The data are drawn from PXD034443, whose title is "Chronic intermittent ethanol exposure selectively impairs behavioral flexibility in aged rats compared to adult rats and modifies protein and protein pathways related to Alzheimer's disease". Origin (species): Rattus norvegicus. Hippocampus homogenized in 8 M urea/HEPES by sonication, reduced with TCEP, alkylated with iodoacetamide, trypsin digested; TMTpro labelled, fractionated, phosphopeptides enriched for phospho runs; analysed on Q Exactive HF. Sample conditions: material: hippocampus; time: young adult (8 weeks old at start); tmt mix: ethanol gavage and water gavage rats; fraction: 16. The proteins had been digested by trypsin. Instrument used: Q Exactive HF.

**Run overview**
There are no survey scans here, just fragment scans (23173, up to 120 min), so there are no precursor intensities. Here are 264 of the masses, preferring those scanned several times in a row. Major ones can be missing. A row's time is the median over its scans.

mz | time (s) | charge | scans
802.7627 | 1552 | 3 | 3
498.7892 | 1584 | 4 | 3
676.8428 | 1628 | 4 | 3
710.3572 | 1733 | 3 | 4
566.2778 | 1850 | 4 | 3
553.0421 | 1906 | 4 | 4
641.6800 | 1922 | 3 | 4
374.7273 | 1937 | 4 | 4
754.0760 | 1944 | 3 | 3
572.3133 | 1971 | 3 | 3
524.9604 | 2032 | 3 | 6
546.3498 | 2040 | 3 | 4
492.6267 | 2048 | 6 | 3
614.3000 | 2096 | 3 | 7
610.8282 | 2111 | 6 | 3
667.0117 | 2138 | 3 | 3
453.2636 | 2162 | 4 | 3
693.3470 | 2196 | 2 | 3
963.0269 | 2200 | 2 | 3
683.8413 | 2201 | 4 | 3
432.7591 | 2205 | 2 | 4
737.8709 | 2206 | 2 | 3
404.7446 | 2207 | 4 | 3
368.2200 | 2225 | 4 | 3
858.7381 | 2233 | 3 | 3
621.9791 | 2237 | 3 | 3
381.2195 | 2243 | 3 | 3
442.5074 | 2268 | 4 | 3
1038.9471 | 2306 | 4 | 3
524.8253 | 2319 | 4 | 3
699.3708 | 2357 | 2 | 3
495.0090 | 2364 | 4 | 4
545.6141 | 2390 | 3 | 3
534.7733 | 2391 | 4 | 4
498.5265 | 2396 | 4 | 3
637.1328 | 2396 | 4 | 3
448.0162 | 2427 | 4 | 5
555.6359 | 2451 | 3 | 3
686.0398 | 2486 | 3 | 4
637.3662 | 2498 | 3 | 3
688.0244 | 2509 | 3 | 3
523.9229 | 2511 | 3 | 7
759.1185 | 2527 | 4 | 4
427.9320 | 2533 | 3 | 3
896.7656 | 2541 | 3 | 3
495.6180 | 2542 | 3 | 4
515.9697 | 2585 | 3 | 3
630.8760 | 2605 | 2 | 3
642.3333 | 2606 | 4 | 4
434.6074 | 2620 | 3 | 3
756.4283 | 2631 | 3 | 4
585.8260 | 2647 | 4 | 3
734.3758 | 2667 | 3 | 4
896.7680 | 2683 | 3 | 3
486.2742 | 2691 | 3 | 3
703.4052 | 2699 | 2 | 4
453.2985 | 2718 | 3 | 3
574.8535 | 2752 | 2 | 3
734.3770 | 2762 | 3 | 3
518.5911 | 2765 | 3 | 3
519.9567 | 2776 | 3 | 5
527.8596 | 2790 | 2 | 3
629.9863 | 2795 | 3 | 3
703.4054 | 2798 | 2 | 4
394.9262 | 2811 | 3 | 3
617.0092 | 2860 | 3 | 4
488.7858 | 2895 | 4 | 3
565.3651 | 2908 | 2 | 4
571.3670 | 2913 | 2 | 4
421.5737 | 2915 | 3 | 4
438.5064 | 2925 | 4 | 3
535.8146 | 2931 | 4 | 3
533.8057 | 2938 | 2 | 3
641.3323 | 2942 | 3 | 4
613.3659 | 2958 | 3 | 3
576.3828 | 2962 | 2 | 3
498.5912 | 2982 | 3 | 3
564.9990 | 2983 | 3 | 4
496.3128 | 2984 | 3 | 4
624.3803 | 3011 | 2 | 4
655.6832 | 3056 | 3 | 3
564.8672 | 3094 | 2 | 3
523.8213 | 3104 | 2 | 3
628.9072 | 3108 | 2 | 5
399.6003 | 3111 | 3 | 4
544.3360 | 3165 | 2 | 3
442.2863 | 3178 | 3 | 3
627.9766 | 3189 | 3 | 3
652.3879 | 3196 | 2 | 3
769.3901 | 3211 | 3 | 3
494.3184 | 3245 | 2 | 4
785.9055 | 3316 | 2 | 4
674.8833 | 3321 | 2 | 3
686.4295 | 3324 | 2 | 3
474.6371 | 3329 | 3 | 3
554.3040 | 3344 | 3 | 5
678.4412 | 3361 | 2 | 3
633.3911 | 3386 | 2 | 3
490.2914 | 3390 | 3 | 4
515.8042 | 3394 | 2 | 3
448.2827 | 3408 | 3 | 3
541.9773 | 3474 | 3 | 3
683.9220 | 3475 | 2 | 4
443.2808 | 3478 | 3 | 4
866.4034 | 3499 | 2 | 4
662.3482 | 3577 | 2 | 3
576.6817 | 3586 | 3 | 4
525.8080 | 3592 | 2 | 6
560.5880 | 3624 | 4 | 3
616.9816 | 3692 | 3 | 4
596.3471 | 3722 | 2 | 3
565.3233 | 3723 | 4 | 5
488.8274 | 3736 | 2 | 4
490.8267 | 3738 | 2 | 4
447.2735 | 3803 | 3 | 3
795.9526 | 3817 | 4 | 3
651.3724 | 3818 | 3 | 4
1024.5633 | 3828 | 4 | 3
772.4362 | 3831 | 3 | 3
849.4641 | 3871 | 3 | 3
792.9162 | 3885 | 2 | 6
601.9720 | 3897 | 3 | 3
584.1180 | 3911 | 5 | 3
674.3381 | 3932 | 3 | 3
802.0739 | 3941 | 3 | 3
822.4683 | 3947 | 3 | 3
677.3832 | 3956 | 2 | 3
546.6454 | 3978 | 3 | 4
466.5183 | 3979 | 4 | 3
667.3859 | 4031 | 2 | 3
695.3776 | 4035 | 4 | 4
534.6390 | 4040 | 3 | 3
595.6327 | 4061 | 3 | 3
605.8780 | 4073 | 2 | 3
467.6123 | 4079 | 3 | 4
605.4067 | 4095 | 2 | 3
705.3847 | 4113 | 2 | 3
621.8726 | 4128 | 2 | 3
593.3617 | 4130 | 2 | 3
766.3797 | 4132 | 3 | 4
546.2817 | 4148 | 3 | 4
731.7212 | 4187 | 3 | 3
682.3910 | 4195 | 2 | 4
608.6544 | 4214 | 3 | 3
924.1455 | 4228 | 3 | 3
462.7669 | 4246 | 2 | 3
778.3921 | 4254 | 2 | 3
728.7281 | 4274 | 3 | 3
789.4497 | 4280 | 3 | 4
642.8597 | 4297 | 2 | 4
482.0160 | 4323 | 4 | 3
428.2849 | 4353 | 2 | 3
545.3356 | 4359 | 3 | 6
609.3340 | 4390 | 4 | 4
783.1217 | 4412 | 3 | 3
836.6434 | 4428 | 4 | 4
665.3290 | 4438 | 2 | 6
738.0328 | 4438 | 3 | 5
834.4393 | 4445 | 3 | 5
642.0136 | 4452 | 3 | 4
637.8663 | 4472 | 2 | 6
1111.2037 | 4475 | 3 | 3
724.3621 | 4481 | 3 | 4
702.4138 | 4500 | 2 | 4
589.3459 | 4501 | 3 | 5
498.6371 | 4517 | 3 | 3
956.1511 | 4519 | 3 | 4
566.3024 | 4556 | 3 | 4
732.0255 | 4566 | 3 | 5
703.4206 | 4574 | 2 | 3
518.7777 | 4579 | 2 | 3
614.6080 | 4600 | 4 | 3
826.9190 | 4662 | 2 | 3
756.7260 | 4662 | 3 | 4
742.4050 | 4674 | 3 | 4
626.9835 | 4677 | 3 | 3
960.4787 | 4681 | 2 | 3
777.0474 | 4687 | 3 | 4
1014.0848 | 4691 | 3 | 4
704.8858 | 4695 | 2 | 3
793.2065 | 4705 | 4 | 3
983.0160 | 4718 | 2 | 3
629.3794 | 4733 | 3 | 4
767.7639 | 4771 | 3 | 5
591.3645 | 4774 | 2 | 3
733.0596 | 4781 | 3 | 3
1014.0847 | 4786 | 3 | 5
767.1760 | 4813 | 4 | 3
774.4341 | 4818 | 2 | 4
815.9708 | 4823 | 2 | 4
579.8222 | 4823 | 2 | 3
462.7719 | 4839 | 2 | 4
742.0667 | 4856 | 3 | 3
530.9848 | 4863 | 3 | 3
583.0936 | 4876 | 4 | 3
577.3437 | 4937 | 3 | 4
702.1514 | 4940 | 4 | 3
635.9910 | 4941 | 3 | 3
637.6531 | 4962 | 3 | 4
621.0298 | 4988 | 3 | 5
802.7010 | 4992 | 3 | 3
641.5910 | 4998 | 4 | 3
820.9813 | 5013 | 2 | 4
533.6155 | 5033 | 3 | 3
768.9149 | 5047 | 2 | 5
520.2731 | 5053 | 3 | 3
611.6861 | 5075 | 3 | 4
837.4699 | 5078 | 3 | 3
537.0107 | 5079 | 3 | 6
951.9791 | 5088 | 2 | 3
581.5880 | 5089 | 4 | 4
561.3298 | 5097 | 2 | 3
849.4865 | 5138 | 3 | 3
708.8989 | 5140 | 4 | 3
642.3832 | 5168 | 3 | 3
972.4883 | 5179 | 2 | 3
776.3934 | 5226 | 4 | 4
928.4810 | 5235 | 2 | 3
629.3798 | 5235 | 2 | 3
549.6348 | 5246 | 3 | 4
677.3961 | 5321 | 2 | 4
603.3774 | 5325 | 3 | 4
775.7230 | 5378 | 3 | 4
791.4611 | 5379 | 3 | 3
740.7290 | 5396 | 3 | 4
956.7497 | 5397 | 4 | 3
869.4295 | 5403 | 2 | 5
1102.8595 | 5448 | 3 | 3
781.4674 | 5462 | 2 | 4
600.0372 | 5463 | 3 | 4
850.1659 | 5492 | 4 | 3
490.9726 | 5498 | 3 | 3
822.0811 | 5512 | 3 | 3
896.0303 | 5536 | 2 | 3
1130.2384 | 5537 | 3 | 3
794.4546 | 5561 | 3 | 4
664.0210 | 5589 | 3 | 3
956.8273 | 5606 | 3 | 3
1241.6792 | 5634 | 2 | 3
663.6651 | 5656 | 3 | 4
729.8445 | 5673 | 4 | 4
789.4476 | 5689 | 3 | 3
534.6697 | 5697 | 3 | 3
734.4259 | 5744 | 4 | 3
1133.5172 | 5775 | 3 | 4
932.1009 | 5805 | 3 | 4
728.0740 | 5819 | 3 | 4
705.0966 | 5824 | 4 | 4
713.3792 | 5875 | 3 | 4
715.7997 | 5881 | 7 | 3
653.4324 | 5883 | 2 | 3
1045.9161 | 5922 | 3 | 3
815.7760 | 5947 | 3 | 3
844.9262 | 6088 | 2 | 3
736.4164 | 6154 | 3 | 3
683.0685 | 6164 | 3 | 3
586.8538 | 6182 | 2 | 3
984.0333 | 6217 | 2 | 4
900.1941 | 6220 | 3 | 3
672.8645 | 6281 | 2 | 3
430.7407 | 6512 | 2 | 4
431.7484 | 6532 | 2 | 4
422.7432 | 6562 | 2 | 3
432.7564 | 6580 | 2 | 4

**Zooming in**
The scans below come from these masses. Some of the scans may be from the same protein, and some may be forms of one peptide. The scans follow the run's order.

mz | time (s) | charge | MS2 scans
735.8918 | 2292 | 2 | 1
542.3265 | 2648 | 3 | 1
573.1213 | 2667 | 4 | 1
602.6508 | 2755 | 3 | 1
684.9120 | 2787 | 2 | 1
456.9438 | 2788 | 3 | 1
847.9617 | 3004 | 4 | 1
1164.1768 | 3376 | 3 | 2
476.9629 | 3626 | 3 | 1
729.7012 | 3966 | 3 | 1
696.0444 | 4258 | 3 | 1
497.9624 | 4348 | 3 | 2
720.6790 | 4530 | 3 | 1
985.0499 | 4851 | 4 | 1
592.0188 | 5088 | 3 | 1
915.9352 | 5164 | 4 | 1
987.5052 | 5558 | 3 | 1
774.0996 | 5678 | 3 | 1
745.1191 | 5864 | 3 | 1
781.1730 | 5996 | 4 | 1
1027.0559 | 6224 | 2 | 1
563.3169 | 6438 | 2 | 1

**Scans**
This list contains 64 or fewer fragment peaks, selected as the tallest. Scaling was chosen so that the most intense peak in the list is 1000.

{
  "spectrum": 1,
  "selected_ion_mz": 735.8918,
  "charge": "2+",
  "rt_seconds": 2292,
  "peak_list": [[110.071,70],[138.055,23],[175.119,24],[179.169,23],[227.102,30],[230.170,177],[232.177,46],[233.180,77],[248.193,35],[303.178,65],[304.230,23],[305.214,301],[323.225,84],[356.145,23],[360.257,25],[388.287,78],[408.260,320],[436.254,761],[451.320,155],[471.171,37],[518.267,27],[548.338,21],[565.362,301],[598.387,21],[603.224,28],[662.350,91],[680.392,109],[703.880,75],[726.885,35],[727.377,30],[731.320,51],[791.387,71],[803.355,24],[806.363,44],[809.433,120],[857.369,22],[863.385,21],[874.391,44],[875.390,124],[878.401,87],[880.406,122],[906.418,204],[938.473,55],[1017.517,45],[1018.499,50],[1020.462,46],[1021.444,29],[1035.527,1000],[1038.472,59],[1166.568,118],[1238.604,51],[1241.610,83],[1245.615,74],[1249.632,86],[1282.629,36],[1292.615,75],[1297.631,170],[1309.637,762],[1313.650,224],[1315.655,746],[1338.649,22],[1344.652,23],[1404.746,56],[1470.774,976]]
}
Ion assignments: 451.32 y1 +K(+304.21), 565.36 y2 +N, 680.39 y3 +D, 809.43 y4 +E, 938.47 y5 +E, 1035.53 y6 +P, 518.27 y6++, 436.25 b1 +(+304.21)-M, 662.35 b3 +PE, 791.39 b4 +E, 906.42 b5 +D, 1020.46 b6 +N, 548.34 y2-NH3, 1017.52 y6-H2O, 1018.50 y6-NH3, 408.26 a1, 726.89 precursor-H2O++, 727.38 precursor-NH3++, 1470.77 precursor, 356.15 int PEE, 471.17 int PEED, 305.21 cleaved tag
Likeliest peptide: (+304.21)-MPEEDNK(+304.21)
Reliability: 99%
From: Fibronectin type III and SPRY domain containing 1-like (Fsd1l, A0A0G2JZ60)

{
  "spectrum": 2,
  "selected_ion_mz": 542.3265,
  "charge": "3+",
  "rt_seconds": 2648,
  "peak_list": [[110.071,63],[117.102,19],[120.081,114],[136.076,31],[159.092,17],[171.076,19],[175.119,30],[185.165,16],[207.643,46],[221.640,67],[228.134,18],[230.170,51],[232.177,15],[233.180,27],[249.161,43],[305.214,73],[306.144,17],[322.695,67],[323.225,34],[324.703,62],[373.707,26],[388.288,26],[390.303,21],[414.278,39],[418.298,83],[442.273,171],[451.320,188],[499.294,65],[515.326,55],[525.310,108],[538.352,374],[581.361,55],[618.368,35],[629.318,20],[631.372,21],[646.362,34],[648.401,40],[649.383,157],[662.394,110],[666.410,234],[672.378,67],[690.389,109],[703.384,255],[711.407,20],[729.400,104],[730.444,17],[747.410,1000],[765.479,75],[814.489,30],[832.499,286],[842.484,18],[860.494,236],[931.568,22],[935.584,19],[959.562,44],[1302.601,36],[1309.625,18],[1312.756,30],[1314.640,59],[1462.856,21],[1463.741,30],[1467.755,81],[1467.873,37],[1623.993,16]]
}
Ion assignments: 451.32 y1 +K(+304.21), 538.35 y2 +S, 666.41 y3 +Q, 765.48 y4 +V, 935.58 y6 +GL, 442.27 b1 +(+304.21)-H, 221.64 b1++, 690.39 b3 +TF, 747.41 b4 +G, 860.49 b5 +L, 959.56 b6 +V, 648.40 y3-H2O, 649.38 y3-NH3, 324.70 y3-H2O++, 525.31 b2-H2O, 672.38 b3-H2O, 729.40 b4-H2O, 842.48 b5-H2O, 414.28 a1, 515.33 a2, 662.39 a3, 832.50 a5, 931.57 a6, 228.13 int VQ, 306.14 int TFG, 110.07 immonium H, 120.08 immonium F, 305.21 cleaved tag
Likeliest peptide: (+304.21)-HTFGLVQSK(+304.21)
Reliability: 99%
From: Transmembrane protein 205 (Tmem205, A6JNV8)

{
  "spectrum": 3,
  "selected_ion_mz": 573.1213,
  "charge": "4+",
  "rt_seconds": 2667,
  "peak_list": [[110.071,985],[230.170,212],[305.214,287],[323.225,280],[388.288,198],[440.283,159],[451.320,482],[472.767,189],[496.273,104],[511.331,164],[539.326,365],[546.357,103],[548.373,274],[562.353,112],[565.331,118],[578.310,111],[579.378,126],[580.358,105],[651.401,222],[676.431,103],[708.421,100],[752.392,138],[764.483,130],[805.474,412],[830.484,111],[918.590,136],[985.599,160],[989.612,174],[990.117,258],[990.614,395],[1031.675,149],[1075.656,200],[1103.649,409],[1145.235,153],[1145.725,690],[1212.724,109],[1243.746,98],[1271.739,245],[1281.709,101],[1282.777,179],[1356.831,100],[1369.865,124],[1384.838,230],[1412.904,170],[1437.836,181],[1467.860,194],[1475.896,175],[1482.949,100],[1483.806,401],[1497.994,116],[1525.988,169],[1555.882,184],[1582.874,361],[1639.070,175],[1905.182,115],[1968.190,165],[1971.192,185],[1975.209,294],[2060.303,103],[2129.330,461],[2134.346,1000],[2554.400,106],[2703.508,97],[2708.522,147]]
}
Ion assignments: 451.32 y1 +K(+304.21), 580.36 y2 +E, 651.40 y3 +A, 764.48 y4 +L, 1412.90 b4, 1525.99 b5 +L, 1639.07 b6 +L, 562.35 y2-H2O, 1497.99 a5, 1145.24 precursor++, 305.21 cleaved tag
Likeliest peptide: (+304.21)-K(+304.21)K(+304.21)ENLLAEK(+304.21)
Reliability: 90%
From: Tumor suppressor candidate 3 (Tusc3, A0A0G2KAE2)

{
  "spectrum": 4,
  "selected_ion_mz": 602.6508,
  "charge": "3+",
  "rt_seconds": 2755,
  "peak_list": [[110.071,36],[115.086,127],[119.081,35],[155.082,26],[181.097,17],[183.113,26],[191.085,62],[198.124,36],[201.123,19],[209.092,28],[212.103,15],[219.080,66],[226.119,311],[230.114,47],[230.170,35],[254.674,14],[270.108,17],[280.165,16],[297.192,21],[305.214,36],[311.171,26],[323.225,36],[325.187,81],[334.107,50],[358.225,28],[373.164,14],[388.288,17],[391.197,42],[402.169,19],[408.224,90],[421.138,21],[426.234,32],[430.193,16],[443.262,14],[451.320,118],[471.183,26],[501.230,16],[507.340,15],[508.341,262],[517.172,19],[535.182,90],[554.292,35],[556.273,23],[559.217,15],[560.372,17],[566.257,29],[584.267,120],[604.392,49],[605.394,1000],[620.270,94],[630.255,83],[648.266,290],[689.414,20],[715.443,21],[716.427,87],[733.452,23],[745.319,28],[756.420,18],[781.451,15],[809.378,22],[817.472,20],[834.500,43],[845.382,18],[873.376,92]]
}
Ion assignments: 451.32 y1 +K(+304.21), 508.34 y2 +G, 254.67 y2++, 605.39 y3 +P, 733.45 y4 +Q, 834.50 y5 +T, 219.08 b2 +M(+15.99)A, 334.11 b3 +D, 421.14 b4 +S, 535.18 b6 +GG, 648.27 b7 +L, 745.32 b8 +P, 873.38 b9 +Q, 715.44 y4-H2O, 716.43 y4-NH3, 817.47 y5-NH3, 155.08 b2-CH4SO, 270.11 b3-CH4SO, 471.18 b6-CH4SO, 517.17 b6-H2O, 584.27 b7-CH4SO, 630.26 b7-H2O, 809.38 b9-CH4SO, 191.09 a2, 620.27 a7, 845.38 a9, 183.11 int VT-H2O, 198.12 int PQ-CO, 201.12 int VT, 212.10 int TQ-H2O, 226.12 int PQ, 230.11 int TQ, 325.19 int PQV, 426.23 int PQVT, 554.29 int PQVTQ, 305.21 cleaved tag
Likeliest peptide: M(+15.99)ADSGGLPQVTQPGK(+304.21)
Reliability: 99%
From: NDRG family member 4 (Ndrg4, D3Z831)

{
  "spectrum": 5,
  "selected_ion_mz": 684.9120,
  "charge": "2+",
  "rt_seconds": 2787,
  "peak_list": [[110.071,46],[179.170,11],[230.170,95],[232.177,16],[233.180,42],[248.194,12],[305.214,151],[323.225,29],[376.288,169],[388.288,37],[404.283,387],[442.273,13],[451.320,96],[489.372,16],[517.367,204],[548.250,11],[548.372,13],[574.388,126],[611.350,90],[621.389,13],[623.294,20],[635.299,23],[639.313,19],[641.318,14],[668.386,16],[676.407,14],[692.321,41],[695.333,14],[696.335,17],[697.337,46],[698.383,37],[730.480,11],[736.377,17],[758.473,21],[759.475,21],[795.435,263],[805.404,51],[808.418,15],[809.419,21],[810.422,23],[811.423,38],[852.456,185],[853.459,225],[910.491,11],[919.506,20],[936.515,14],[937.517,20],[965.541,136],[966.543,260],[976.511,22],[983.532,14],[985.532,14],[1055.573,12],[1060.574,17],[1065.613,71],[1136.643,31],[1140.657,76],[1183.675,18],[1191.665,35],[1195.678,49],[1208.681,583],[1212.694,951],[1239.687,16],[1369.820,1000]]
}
Ion assignments: 451.32 y1 +K(+304.21), 611.35 y2 +C(+57.02), 698.38 y3 +S, 795.44 y4 +P, 852.46 y5 +G, 965.54 y6 +L, 404.28 b1 +(+304.21)-V, 517.37 b2 +L, 574.39 b3 +G, 758.47 b5 +PS, 376.29 a1, 489.37 a2, 730.48 a5, 305.21 cleaved tag
Likeliest peptide: (+304.21)-VLGPSC(+57.02)K(+304.21)
Reliability: 99%
From: Gamma-adducin (Add3, Q62847)

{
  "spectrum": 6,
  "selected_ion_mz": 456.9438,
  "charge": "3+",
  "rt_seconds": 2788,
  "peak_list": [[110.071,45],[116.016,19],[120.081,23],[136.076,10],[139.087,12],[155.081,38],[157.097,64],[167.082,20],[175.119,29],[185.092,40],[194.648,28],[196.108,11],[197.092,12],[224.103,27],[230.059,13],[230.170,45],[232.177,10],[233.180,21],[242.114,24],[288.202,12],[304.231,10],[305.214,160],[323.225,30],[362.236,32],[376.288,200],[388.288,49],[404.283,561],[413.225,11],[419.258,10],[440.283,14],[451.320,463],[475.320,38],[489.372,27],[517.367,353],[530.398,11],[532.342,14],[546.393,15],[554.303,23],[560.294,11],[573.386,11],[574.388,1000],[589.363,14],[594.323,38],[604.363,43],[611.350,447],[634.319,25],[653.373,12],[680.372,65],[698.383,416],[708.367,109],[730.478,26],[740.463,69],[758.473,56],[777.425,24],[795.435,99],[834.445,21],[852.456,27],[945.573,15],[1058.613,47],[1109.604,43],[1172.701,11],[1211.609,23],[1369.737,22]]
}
The same neutral mass as scan 5, at another charge and at about the same time. Recurring here: that scan's b2, b3, b5, y1, y2, y3, y4 and y5.
Ion assignments: 451.32 y1 +K(+304.21), 611.35 y2 +C(+57.02), 698.38 y3 +S, 795.44 y4 +P, 852.46 y5 +G, 404.28 b1 +(+304.21)-V, 517.37 b2 +L, 574.39 b3 +G, 758.47 b5 +PS, 594.32 y2-NH3, 680.37 y3-H2O, 777.43 y4-H2O, 834.45 y5-H2O, 740.46 b5-H2O, 376.29 a1, 489.37 a2, 546.39 a3, 730.48 a5, 155.08 int GP, 157.10 int PS-CO, 167.08 int PS-H2O, 185.09 int PS, 224.10 int GPS-H2O, 242.11 int GPS, 305.21 cleaved tag
Likeliest peptide: (+304.21)-VLGPSC(+57.02)K(+304.21)
Reliability: 99%
From: Gamma-adducin (Add3, Q62847)

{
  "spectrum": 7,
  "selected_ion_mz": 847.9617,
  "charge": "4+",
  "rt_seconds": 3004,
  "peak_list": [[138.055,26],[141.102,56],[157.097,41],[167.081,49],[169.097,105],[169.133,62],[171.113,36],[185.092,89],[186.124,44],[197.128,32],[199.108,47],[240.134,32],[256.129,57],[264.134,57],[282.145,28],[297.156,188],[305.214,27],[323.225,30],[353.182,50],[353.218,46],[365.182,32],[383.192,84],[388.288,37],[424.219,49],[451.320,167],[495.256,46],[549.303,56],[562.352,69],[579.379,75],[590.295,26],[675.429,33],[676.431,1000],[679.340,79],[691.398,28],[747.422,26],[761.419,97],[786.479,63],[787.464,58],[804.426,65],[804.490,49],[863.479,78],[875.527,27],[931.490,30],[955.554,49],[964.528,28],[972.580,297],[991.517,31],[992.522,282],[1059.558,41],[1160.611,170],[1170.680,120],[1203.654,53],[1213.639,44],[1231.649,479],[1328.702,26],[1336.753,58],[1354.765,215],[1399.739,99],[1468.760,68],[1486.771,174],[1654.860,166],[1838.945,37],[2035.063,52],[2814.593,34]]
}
Ion assignments: 451.32 y1 +K(+304.21), 579.38 y2 +Q, 676.43 y3 +P, 804.49 y4 +Q, 875.53 y5 +A, 972.58 y6 +P, 1170.68 y8 +PT, 1354.77 y10 +PS, 863.48 b5, 992.52 b6 +E, 1160.61 b8 +PA, 1231.65 b9 +A, 1328.70 b10 +P, 1399.74 b11 +A, 1486.77 b12 +S, 1654.86 b14 +PA, 1838.95 b16 +PS, 2035.06 b18 +PV, 562.35 y2-NH3, 786.48 y4-H2O, 787.46 y4-NH3, 955.55 y6-NH3, 1336.75 y10-H2O, 1213.64 b9-H2O, 1468.76 b12-H2O, 964.53 a6, 1203.65 a9, 141.10 int PA-CO, 157.10 int SP-CO, 167.08 int SP-H2O, 169.10 int PA, 169.13 int PV-CO, 171.11 int PT-CO, 185.09 int SP, 197.13 int PV, 199.11 int PT, 240.13 int PAA, 256.13 int PAS, 264.13 int PSP-H2O, 282.15 int PSP, 297.16 int PAQ, 353.18 int PASP, 383.19 int PSPT, 424.22 int PASPA, 495.26 int PTPAQ, 549.30 int PAPSPV, 691.40 int EEK(+304.21), 305.21 cleaved tag
Likeliest peptide: TAEEK(+304.21)EPAAPASPAPSPVPSPTPAQPQK(+304.21)
Reliability: 99%
From: MAP7 domain-containing protein 1 (Map7d1, A0A8I5ZM56)

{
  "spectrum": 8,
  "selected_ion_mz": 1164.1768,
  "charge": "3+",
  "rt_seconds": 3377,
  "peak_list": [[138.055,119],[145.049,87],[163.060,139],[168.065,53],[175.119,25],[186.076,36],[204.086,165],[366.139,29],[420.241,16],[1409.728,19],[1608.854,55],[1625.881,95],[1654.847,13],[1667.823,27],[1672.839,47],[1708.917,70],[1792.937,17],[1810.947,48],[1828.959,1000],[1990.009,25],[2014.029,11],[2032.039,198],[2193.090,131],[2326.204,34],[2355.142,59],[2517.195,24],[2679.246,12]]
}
Ion assignments: 175.12 y1 +R, 420.24 b1 +(+304.21)-D, 138.06 HexNAc fragment oxonium, 168.07 HexNAc-2H2O oxonium, 186.08 HexNAc-H2O oxonium, 204.09 HexNAc oxonium, 366.14 HexHexNAc oxonium, 1625.88 Y0, 1828.96 Y1, 2032.04 Y2
Likeliest peptide: (+304.21)-DVN(+1864.63)YTQIVVDR
Reliability: 90%
From: Semaphorin-4D (Sema4d, A0A8I6G5Q1)

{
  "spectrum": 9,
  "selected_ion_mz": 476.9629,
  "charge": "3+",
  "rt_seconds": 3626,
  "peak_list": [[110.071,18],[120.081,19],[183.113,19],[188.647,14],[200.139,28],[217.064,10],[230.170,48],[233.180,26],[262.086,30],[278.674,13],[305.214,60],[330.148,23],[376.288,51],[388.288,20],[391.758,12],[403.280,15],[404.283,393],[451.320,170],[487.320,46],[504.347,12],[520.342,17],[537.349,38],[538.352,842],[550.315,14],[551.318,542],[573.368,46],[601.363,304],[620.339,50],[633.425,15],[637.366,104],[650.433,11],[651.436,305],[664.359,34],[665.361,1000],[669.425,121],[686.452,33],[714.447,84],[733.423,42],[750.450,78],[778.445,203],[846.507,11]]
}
Ion assignments: 451.32 y1 +K(+304.21), 538.35 y2 +S, 651.44 y3 +I, 404.28 b1 +(+304.21)-V, 551.32 b2 +M(+15.99), 665.36 b3 +N, 778.45 b4 +L, 520.34 y2-H2O, 633.43 y3-H2O, 487.32 b2-CH4SO, 601.36 b3-CH4SO, 714.45 b4-CH4SO, 376.29 a1, 637.37 a3, 750.45 a4, 262.09 int M(+15.99)N, 305.21 cleaved tag
Likeliest peptide: (+304.21)-VM(+15.99)NLISK(+304.21)
Reliability: 99%
From: Hsc70-interacting protein (St13, P50503)

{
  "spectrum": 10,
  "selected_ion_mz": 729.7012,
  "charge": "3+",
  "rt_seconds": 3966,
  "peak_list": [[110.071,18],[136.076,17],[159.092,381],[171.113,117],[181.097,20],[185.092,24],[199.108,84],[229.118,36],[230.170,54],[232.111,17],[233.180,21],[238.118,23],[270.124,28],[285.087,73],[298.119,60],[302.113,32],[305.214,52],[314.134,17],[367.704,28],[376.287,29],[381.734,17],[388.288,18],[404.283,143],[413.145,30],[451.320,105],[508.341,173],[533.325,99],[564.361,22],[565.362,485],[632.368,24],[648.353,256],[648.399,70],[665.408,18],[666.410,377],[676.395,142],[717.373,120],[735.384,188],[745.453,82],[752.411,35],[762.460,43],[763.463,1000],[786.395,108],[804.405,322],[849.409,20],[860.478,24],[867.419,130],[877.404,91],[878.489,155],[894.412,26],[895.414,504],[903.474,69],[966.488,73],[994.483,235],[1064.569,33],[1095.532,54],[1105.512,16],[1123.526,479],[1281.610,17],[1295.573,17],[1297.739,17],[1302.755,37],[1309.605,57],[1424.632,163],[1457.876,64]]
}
Ion assignments: 451.32 y1 +K(+304.21), 508.34 y2 +G, 565.36 y3 +G, 666.41 y4 +T, 763.46 y5 +P, 878.49 y6 +D, 1064.57 y7 +W, 404.28 b1 +(+304.21)-V, 533.33 b2 +E, 648.35 b3 +D, 735.38 b4 +S, 895.41 b5 +C(+57.02), 994.48 b6 +V, 1123.53 b7 +E, 1309.61 b8 +W, 1424.63 b9 +D, 648.40 y4-H2O, 745.45 y5-H2O, 860.48 y6-H2O, 717.37 b4-H2O, 877.40 b5-H2O, 1105.51 b7-H2O, 376.29 a1, 867.42 a5, 966.49 a6, 1095.53 a7, 1281.61 a8, 171.11 int PT-CO, 181.10 int PT-H2O, 199.11 int PT, 229.12 int VE, 302.11 int WD, 314.13 int DPT, 159.09 immonium W, 305.21 cleaved tag
Likeliest peptide: (+304.21)-VEDSC(+57.02)VEWDPTGGK(+304.21)
Reliability: 99%
From: Fibronectin type III and SPRY domain containing 1-like (Fsd1l, A0A0G2JZ60)

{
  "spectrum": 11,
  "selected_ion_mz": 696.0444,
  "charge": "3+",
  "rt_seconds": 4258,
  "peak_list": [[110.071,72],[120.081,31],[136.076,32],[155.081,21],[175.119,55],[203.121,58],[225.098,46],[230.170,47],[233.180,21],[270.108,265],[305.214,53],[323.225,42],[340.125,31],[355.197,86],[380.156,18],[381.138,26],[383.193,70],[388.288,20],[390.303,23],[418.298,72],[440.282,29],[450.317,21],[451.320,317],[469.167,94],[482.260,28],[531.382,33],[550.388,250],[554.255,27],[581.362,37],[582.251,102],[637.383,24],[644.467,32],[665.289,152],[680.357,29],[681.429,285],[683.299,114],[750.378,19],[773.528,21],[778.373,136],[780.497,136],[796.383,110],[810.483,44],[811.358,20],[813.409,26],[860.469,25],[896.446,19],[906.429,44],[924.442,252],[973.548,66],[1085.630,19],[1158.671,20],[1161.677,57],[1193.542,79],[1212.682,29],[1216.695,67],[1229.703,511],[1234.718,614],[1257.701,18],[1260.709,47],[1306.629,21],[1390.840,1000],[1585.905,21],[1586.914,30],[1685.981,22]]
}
Ion assignments: 451.32 y1 +K(+304.21), 550.39 y2 +V, 681.43 y3 +M, 780.50 y4 +V, 225.10 b2 +SH, 340.13 b3 +D, 469.17 b4 +E, 582.25 b5 +I, 683.30 b6 +T, 796.38 b7 +I, 924.44 b8 +Q, 1193.54 b11 +PGD, 1306.63 b12 +I, 665.29 b6-H2O, 778.37 b7-H2O, 906.43 b8-H2O, 554.26 a5, 896.45 a8, 270.11 int PGD, 383.19 int PGDI, 482.26 int PGDIV, 110.07 immonium H, 305.21 cleaved tag
Likeliest peptide: SHDEITIQPGDIVMVK(+304.21)
Reliability: 99%
From: a variant or close relative of Intersectin-1 (Itsn1, Q9WVE9)

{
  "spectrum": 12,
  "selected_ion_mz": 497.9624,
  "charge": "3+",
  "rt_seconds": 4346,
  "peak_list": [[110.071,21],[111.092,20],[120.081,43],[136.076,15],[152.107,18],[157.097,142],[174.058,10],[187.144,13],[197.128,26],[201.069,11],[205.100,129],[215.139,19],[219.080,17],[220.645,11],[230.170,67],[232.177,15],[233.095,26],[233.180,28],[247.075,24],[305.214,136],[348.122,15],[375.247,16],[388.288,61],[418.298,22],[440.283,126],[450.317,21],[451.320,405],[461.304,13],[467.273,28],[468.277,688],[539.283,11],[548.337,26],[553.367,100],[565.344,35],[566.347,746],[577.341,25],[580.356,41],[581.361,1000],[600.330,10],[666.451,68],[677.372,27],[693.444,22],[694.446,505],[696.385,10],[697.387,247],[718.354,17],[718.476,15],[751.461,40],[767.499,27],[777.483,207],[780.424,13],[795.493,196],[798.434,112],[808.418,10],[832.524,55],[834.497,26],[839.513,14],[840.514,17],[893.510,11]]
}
Ion assignments: 451.32 y1 +K(+304.21), 566.35 y2 +D, 697.39 y3 +M, 798.43 y4 +T, 468.28 b1 +(+304.21)-Y, 581.36 b2 +L, 694.45 b3 +L, 795.49 b4 +T, 548.34 y2-H2O, 780.42 y4-H2O, 893.51 y5-H2O, 777.48 b4-H2O, 440.28 a1, 553.37 a2, 666.45 a3, 767.50 a4, 187.14 int LT-CO, 197.13 int LT-H2O, 205.10 int TM-CO, 215.14 int LT, 219.08 int MD-CO, 233.10 int TM, 247.08 int MD, 348.12 int TMD, 136.08 immonium Y, 305.21 cleaved tag
Likeliest peptide: (+304.21)-YLLTMDK(+304.21)
Reliability: 99%
From: SUMO-activating enzyme subunit 2 (Uba2, B1WC32)

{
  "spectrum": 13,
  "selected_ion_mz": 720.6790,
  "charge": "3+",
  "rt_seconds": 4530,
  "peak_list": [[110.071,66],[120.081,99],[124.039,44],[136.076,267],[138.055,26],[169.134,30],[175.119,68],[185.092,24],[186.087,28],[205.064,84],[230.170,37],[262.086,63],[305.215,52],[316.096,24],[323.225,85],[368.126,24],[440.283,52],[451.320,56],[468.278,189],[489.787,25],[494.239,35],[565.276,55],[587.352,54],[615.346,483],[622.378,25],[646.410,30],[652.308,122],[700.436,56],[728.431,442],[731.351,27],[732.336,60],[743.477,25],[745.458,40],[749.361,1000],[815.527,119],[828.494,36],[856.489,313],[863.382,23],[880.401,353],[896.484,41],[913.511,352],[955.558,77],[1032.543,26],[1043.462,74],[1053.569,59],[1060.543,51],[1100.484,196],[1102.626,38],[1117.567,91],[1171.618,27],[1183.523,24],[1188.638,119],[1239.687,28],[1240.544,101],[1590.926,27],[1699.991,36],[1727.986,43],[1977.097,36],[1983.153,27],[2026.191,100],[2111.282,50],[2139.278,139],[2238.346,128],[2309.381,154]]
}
Ion assignments: 175.12 y1 +R, 494.24 y4 +SMT, 565.28 y5 +A, 652.31 y6 +S, 749.36 y7 +P, 880.40 y8 +M, 1043.46 y9 +Y, 1100.48 y10 +G, 468.28 b1 +(+304.21)-Y, 615.35 b2 +F, 728.43 b3 +L, 856.49 b4 +Q, 913.51 b5 +G, 1060.54 b6 +M(+15.99), 1117.57 b7 +G, 731.35 y7-H2O, 732.34 y7-NH3, 863.38 y8-NH3, 1183.52 y11-CH4SO, 1240.54 y12-CH4SO, 896.48 b5-NH3, 1053.57 b7-CH4SO, 440.28 a1, 587.35 a2, 700.44 a3, 828.49 a4, 185.09 int PS, 186.09 int QG, 205.06 int GM(+15.99), 262.09 int GM(+15.99)G, 368.13 int M(+15.99)GY, 120.08 immonium F, 136.08 immonium Y, 305.22 cleaved tag
Likeliest peptide: (+304.21)-YFLQGM(+15.99)GYMPSASMTR
Reliability: 99%
From: NDRG family member 4 (Ndrg4, D3Z831)

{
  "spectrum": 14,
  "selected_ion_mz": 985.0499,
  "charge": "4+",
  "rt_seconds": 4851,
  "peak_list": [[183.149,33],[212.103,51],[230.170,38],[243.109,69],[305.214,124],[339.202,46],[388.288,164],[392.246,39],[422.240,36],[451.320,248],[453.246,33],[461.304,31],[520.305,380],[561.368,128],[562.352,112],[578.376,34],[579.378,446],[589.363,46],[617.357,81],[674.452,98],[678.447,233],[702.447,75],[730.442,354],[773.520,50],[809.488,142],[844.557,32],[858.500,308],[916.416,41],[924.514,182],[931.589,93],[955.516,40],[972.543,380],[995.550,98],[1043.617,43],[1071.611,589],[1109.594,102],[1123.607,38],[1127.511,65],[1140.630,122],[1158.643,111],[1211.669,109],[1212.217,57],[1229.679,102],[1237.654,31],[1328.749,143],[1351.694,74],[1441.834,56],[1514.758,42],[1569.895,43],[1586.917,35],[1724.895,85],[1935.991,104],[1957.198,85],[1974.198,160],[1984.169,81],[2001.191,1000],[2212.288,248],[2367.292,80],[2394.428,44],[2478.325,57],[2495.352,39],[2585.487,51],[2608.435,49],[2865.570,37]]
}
Ion assignments: 451.32 y1 +K(+304.21), 579.38 y2 +Q, 678.45 y3 +V, 809.49 y4 +M, 924.51 y5 +D, 995.55 y6 +A, 1109.59 y7 +N, 1237.65 y8 +Q, 1351.69 y9 +N, 1514.76 y10 +Y, 1724.90 y12 +PL, 1935.99 y14 +PN, 392.25 b1 +(+304.21)-S, 520.31 b2 +Q, 617.36 b3 +P, 730.44 b4 +L, 858.50 b5 +Q, 972.54 b6 +N, 1071.61 b7 +V, 1158.64 b8 +S, 1229.68 b9 +A, 1328.75 b10 +V, 1441.83 b11 +L, 1569.90 b12 +Q, 1212.22 b17++, 561.37 y2-H2O, 562.35 y2-NH3, 2478.33 y16-H2O, 955.52 b6-NH3, 1140.63 b8-H2O, 1211.67 b9-H2O, 1984.17 b13-H2O, 589.36 a3, 702.45 a4, 1043.62 a7, 212.10 int PN, 243.11 int QN, 339.20 int QPL, 422.24 int PNPL, 453.25 int PLQN, 674.45 int LQK(+304.21), 773.52 int VLQK(+304.21), 305.21 cleaved tag
Likeliest peptide: (+304.21)-SQPLQNVSAVLQK(+304.21)PNPLYNQNADMVQK(+304.21)
Reliability: 99%
From: RCG33497, isoform CRA_a (rCG_33497, A6HDQ0)

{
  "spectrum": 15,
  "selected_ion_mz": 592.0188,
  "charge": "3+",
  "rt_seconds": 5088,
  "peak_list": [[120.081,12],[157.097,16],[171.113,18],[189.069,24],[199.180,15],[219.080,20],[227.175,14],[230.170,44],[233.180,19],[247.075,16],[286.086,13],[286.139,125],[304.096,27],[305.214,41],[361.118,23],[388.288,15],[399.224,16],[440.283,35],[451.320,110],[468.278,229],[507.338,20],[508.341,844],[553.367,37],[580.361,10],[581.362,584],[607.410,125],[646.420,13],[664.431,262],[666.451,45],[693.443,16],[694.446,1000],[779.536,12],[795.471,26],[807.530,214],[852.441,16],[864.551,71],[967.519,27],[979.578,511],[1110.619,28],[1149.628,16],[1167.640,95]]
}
Ion assignments: 451.32 y1 +K(+304.21), 508.34 y2 +G, 607.41 y3 +V, 664.43 y4 +G, 795.47 y5 +M, 967.52 y7 +GD, 468.28 b1 +(+304.21)-Y, 581.36 b2 +I, 694.45 b3 +I, 807.53 b4 +I, 864.55 b5 +G, 979.58 b6 +D, 1110.62 b7 +M, 1167.64 b8 +G, 646.42 y4-H2O, 1149.63 b8-H2O, 440.28 a1, 553.37 a2, 666.45 a3, 779.54 a4, 157.10 int GV, 171.11 int IG, 189.07 int MG, 199.18 int II-CO, 219.08 int DM-CO, 227.18 int II, 247.08 int DM, 286.14 int IGD, 304.10 int GDM, 361.12 int GDMG, 399.22 int IIGD, 305.21 cleaved tag
Likeliest peptide: (+304.21)-YIIIGDMGVGK(+304.21)
Reliability: 99%
From: Ras-related protein Rab-14 (Rab14, P61107)

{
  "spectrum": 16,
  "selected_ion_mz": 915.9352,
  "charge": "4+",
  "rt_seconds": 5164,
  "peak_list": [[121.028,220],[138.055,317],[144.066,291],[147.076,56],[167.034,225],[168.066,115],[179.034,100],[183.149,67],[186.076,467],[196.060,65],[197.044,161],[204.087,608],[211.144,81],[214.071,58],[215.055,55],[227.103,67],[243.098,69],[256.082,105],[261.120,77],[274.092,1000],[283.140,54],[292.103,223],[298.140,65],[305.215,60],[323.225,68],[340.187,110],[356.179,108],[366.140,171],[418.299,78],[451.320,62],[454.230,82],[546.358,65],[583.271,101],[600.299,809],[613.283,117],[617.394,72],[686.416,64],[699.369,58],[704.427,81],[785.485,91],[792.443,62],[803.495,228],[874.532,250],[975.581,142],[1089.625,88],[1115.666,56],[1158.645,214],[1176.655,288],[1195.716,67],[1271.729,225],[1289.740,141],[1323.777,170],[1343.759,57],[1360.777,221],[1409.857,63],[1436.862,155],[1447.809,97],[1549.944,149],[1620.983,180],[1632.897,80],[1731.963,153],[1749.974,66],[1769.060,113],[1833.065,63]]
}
Ion assignments: no assignments
Likeliest peptide: unknown

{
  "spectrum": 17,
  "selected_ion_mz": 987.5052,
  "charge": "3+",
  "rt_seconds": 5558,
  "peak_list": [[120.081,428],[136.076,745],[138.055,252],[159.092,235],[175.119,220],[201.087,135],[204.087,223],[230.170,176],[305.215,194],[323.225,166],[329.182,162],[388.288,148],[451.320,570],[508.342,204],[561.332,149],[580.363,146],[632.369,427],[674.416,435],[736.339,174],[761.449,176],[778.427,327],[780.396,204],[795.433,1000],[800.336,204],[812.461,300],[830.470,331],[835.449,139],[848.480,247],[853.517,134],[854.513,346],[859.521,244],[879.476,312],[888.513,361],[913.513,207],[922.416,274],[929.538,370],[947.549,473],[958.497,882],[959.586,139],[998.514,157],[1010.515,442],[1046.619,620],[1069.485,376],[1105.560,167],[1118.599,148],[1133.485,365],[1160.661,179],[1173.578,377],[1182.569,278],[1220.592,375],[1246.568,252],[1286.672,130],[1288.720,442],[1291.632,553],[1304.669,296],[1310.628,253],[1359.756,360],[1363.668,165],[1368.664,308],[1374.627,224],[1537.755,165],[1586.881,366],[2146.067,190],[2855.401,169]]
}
Ion assignments: 175.12 y1 +R, 800.34 y6, 1133.49 y8 +FW, 1246.57 y9 +L, 1374.63 y10 +Q, 561.33 b2 +(+304.21)-QQ, 674.42 b3 +I, 761.45 b4 +S, 848.48 b5 +S, 947.55 b6 +V, 1046.62 b7 +V, 1160.66 b8 +N, 1288.72 b9 +Q, 1359.76 b10 +A, 1586.88 b12 +NL, 736.34 y6-CH4SO, 922.42 y7-CH4SO, 1069.49 y8-CH4SO, 1182.57 y9-CH4SO, 1310.63 y10-CH4SO, 1537.76 y12-CH4SO, 830.47 b5-H2O, 929.54 b6-H2O, 329.18 int QIS, 120.08 immonium F, 136.08 immonium Y, 159.09 immonium W, 305.22 cleaved tag
Likeliest peptide: (+304.21)-QQISSVVNQANLQLFWNM(+15.99)YNSR
Reliability: 99%
From: NDRG family member 4 (Ndrg4, D3Z831)

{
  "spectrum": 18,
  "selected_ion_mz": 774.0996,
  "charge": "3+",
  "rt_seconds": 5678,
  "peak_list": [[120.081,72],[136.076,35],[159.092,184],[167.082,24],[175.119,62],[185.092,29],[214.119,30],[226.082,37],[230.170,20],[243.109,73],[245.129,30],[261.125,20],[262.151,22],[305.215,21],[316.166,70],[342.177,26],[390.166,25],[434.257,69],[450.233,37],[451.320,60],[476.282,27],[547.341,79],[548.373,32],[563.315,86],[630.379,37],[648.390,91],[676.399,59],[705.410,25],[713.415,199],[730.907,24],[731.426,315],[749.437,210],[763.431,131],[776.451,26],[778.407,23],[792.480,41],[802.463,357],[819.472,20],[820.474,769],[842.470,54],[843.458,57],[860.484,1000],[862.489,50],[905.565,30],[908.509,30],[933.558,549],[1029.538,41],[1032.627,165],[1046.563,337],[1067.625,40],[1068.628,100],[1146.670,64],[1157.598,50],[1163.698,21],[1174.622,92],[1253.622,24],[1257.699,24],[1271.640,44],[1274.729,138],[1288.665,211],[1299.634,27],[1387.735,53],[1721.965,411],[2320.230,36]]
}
Ion assignments: 175.12 y1 +R, 262.15 y2 +S, 476.28 y4 +TL, 563.32 y5 +S, 676.40 y6 +L, 763.43 y7 +S, 860.48 y8 +P, 1046.56 y9 +W, 1174.62 y10 +Q, 1288.67 y11 +N, 1387.74 y12 +V, 434.26 b1 +(+304.21)-E, 547.34 b2 +L, 648.39 b3 +T, 749.44 b4 +T, 820.47 b5 +A, 933.56 b6 +L, 1032.63 b7 +V, 1146.67 b8 +N, 1274.73 b9 +Q, 842.47 y8-H2O, 843.46 y8-NH3, 1029.54 y9-NH3, 1157.60 y10-NH3, 1271.64 y11-NH3, 630.38 b3-H2O, 731.43 b4-H2O, 802.46 b5-H2O, 1257.70 b9-NH3, 792.48 a5, 905.57 a6, 167.08 int PS-H2O, 185.09 int PS, 214.12 int VN, 243.11 int NQ, 342.18 int VNQ, 159.09 immonium W, 305.22 cleaved tag
Likeliest peptide: (+304.21)-ELTTALVNQWPSLSTLSR
Reliability: 99%
From: RUN domain-containing protein 3A (Rundc3a, A6HJI8)

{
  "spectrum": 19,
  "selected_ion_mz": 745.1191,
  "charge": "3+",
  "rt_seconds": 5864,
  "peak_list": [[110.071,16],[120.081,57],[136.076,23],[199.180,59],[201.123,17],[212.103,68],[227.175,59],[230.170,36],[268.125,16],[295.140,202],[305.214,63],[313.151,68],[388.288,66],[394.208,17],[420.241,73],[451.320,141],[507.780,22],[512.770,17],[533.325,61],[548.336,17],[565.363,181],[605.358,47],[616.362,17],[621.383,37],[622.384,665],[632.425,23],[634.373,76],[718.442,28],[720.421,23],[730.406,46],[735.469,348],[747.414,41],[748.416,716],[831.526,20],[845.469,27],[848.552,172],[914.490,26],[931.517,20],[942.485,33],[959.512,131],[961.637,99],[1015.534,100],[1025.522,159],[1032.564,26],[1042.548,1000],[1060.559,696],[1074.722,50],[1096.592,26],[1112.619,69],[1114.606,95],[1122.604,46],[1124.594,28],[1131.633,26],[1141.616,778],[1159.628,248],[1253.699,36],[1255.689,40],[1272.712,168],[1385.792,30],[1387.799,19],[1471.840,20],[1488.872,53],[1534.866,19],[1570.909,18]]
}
Ion assignments: 451.32 y1 +K(+304.21), 565.36 y2 +N, 622.38 y3 +G, 735.47 y4 +I, 848.55 y5 +L, 961.64 y6 +I, 1074.72 y7 +I, 420.24 b1 +(+304.21)-N(+0.98), 533.33 b2 +L, 634.37 b3 +T, 748.42 b4 +N, 845.47 b5 +P, 959.51 b6 +N, 1060.56 b7 +T, 1159.63 b8 +V, 1272.71 b9 +I, 1385.79 b10 +I, 548.34 y2-NH3, 605.36 y3-NH3, 718.44 y4-NH3, 831.53 y5-NH3, 616.36 b3-H2O, 730.41 b4-H2O, 942.49 b6-NH3, 1042.55 b7-H2O, 1141.62 b8-H2O, 1255.69 b9-NH3, 720.42 a4, 931.52 a6, 1032.56 a7, 1131.63 a8, 199.18 int II-CO, 201.12 int TV, 212.10 int NP, 227.18 int II, 295.14 int TNP-H2O, 313.15 int TNP, 305.21 cleaved tag
Likeliest peptide: (+304.21)-N(+0.98)LTNPNTVIILIGNK(+304.21)
Reliability: 99%
From: Ras-related protein Rab-14 (Rab14, P61107)

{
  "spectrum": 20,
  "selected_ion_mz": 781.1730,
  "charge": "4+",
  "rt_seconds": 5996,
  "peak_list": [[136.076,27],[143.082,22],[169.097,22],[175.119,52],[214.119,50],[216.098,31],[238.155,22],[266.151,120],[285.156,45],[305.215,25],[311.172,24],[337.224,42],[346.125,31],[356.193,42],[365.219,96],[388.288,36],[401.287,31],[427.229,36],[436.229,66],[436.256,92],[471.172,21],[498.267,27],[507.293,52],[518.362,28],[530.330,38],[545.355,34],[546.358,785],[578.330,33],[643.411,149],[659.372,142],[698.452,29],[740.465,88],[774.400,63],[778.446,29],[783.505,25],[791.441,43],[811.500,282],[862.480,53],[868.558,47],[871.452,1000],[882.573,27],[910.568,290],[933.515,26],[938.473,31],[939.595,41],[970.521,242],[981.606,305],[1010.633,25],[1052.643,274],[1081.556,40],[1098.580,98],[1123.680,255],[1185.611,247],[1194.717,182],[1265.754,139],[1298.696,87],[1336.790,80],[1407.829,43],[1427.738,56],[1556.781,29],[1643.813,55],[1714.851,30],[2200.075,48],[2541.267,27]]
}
Ion assignments: 175.12 y1 +R, 401.29 y3 +LL, 530.33 y4 +E, 659.37 y5 +E, 774.40 y6 +D, 871.45 y7 +P, 436.23 y7++, 970.52 y8 +V, 1098.58 y9 +Q, 1185.61 y10 +S, 1298.70 y11 +L, 1427.74 y12 +E, 1556.78 y13 +E, 1643.81 y14 +S, 1714.85 y15 +A, 546.36 b2 +(+42.01)-AK(+304.21), 643.41 b3 +P, 740.47 b4 +P, 811.50 b5 +A, 910.57 b6 +V, 981.61 b7 +A, 1052.64 b8 +A, 1123.68 b9 +A, 1194.72 b10 +A, 1265.75 b11 +A, 1336.79 b12 +A, 1407.83 b13 +A, 427.23 y7-H2O++, 1081.56 y9-NH3, 518.36 a2, 783.51 a5, 882.57 a6, 143.08 int AA, 169.10 int PA, 214.12 int AAA, 216.10 int SQ, 266.15 int PPA, 285.16 int AAAA, 346.13 int SEE, 365.22 int PPAV, 436.26 int PPAVA, 471.17 int PDEE, 507.29 int PPAVAA, 698.45 int K(+304.21)PPA, 305.22 cleaved tag
Likeliest peptide: (+42.01)-AK(+304.21)PPAVAAAAAAAASEELSQVPDEELLR
Reliability: 99%
From: Coiled-coil domain containing 85C (Ccdc85c, A0A8I5YBH3)

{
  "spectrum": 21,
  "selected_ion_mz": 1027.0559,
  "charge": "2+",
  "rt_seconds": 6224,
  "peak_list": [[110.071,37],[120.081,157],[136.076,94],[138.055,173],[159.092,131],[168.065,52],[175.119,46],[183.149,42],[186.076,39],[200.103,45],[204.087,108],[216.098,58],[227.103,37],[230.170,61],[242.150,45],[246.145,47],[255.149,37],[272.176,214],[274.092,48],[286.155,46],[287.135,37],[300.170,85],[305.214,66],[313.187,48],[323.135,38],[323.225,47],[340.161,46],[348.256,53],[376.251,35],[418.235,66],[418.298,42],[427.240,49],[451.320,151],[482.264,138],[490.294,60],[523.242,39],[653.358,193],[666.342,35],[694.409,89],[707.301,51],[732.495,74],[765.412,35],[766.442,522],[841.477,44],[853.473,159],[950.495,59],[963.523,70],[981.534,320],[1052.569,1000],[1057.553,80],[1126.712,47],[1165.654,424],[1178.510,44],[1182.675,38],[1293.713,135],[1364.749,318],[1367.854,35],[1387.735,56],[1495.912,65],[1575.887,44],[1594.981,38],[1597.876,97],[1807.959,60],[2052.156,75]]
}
Ion assignments: 246.15 y2 +IN, 376.25 b1 +(+304.21)-A, 490.29 b2 +N, 653.36 b3 +Y, 766.44 b4 +L, 853.47 b5 +S, 981.53 b6 +Q, 1052.57 b7 +A, 1165.65 b8 +L, 1293.71 b9 +Q, 1364.75 b10 +A, 1807.96 b14, 963.52 b6-H2O, 348.26 a1, 200.10 int QA, 216.10 int SQ, 242.15 int LQ, 272.18 int WI-CO, 286.16 int VW, 287.14 int SQA, 300.17 int WI, 313.19 int QAL, 136.08 immonium Y, 159.09 immonium W, 305.21 cleaved tag
Likeliest peptide: (+304.21)-ANYLSQALQAGTVWIN
Reliability: 99%
From: Aldehyde dehydrogenase, mitochondrial (Aldh2, P11884)

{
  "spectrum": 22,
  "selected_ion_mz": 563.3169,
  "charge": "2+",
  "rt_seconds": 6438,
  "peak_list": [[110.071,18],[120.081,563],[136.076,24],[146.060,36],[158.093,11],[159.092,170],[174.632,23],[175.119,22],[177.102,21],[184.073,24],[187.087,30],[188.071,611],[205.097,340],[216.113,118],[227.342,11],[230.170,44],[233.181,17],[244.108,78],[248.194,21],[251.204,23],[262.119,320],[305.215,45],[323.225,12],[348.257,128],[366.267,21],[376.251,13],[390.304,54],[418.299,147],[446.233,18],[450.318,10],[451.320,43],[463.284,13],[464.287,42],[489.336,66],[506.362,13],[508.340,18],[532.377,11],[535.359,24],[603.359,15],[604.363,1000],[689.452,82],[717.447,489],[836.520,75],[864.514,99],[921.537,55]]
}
Ion assignments: 205.10 y1 +W, 262.12 y2 +G, 418.30 b1 +(+304.21)-L, 489.34 b2 +A, 604.36 b3 +D, 717.45 b4 +L, 864.51 b5 +F, 921.54 b6 +G, 187.09 y1-H2O, 244.11 y2-H2O, 390.30 a1, 689.45 a4, 836.52 a5, 120.08 immonium F, 159.09 immonium W, 305.22 cleaved tag
Likeliest peptide: (+304.21)-LADLFGW
Reliability: 99%
From: Gamma-adducin (Add3, Q62847) (or a close relative)

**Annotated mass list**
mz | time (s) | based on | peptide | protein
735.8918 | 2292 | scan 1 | (+304.21)-MPEEDNK(+304.21) | Fsd1l
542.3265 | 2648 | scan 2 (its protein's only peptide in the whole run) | (+304.21)-HTFGLVQSK(+304.21) | Tmem205 (rests on one peptide)
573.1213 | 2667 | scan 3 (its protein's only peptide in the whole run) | (+304.21)-K(+304.21)K(+304.21)ENLLAEK(+304.21) | Tusc3 (rests on one peptide)
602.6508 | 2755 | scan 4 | M(+15.99)ADSGGLPQVTQPGK(+304.21) | Ndrg4
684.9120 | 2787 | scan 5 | (+304.21)-VLGPSC(+57.02)K(+304.21) | Add3
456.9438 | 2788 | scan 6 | (+304.21)-VLGPSC(+57.02)K(+304.21) | Add3
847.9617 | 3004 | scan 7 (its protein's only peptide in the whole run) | TAEEK(+304.21)EPAAPASPAPSPVPSPTPAQPQK(+304.21) | Map7d1 (rests on one peptide)
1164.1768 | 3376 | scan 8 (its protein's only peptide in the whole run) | (+304.21)-DVN(+1864.63)YTQIVVDR | Sema4d (rests on one peptide)
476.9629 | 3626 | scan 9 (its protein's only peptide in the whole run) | (+304.21)-VM(+15.99)NLISK(+304.21) | St13 (rests on one peptide)
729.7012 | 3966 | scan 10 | (+304.21)-VEDSC(+57.02)VEWDPTGGK(+304.21) | Fsd1l
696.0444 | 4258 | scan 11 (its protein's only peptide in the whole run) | SHDEITIQPGDIVMVK(+304.21) | a variant or close relative of Itsn1 (rests on one peptide)
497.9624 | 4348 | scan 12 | (+304.21)-YLLTMDK(+304.21) | Uba2
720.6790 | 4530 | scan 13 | (+304.21)-YFLQGM(+15.99)GYMPSASMTR | Ndrg4
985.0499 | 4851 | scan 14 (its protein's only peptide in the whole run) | (+304.21)-SQPLQNVSAVLQK(+304.21)PNPLYNQNADMVQK(+304.21) | RCG33497, isoform CRA_a (A6HDQ0) (rests on one peptide)
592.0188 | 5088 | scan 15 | (+304.21)-YIIIGDMGVGK(+304.21) | Rab14
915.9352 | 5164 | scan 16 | no label | -
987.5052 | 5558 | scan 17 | (+304.21)-QQISSVVNQANLQLFWNM(+15.99)YNSR | Ndrg4
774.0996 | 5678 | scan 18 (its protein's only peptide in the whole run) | (+304.21)-ELTTALVNQWPSLSTLSR | Rundc3a (rests on one peptide)
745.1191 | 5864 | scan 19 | (+304.21)-N(+0.98)LTNPNTVIILIGNK(+304.21) | Rab14
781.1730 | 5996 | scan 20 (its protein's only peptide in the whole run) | (+42.01)-AK(+304.21)PPAVAAAAAAAASEELSQVPDEELLR | Ccdc85c (rests on one peptide)
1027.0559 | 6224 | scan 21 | (+304.21)-ANYLSQALQAGTVWIN | Aldh2
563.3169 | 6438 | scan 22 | (+304.21)-LADLFGW | Add3 (or a close relative)

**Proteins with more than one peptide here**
- Scans 1 and 10: 2 peptides of Fibronectin type III and SPRY domain containing 1-like (Fsd1l, A0A0G2JZ60). These scans cover residues 188-194 and 283-296 of its 508 residues.
- Scans 4, 13 and 17: 3 peptides of NDRG family member 4 (Ndrg4, D3Z831). These scans cover residues 253-274, 326-340 and 347-362 of its 405 residues.
- Scans 5, 6 and 22: 2 peptides of Gamma-adducin (Add3, Q62847). These scans cover residues 147-153 and 281-287 of its 705 residues. 1 of the peptides could also come from a close relative.
- Scans 15 and 19: 2 peptides of Ras-related protein Rab-14 (Rab14, P61107). These scans cover residues 14-24 and 111-125 of its 215 residues.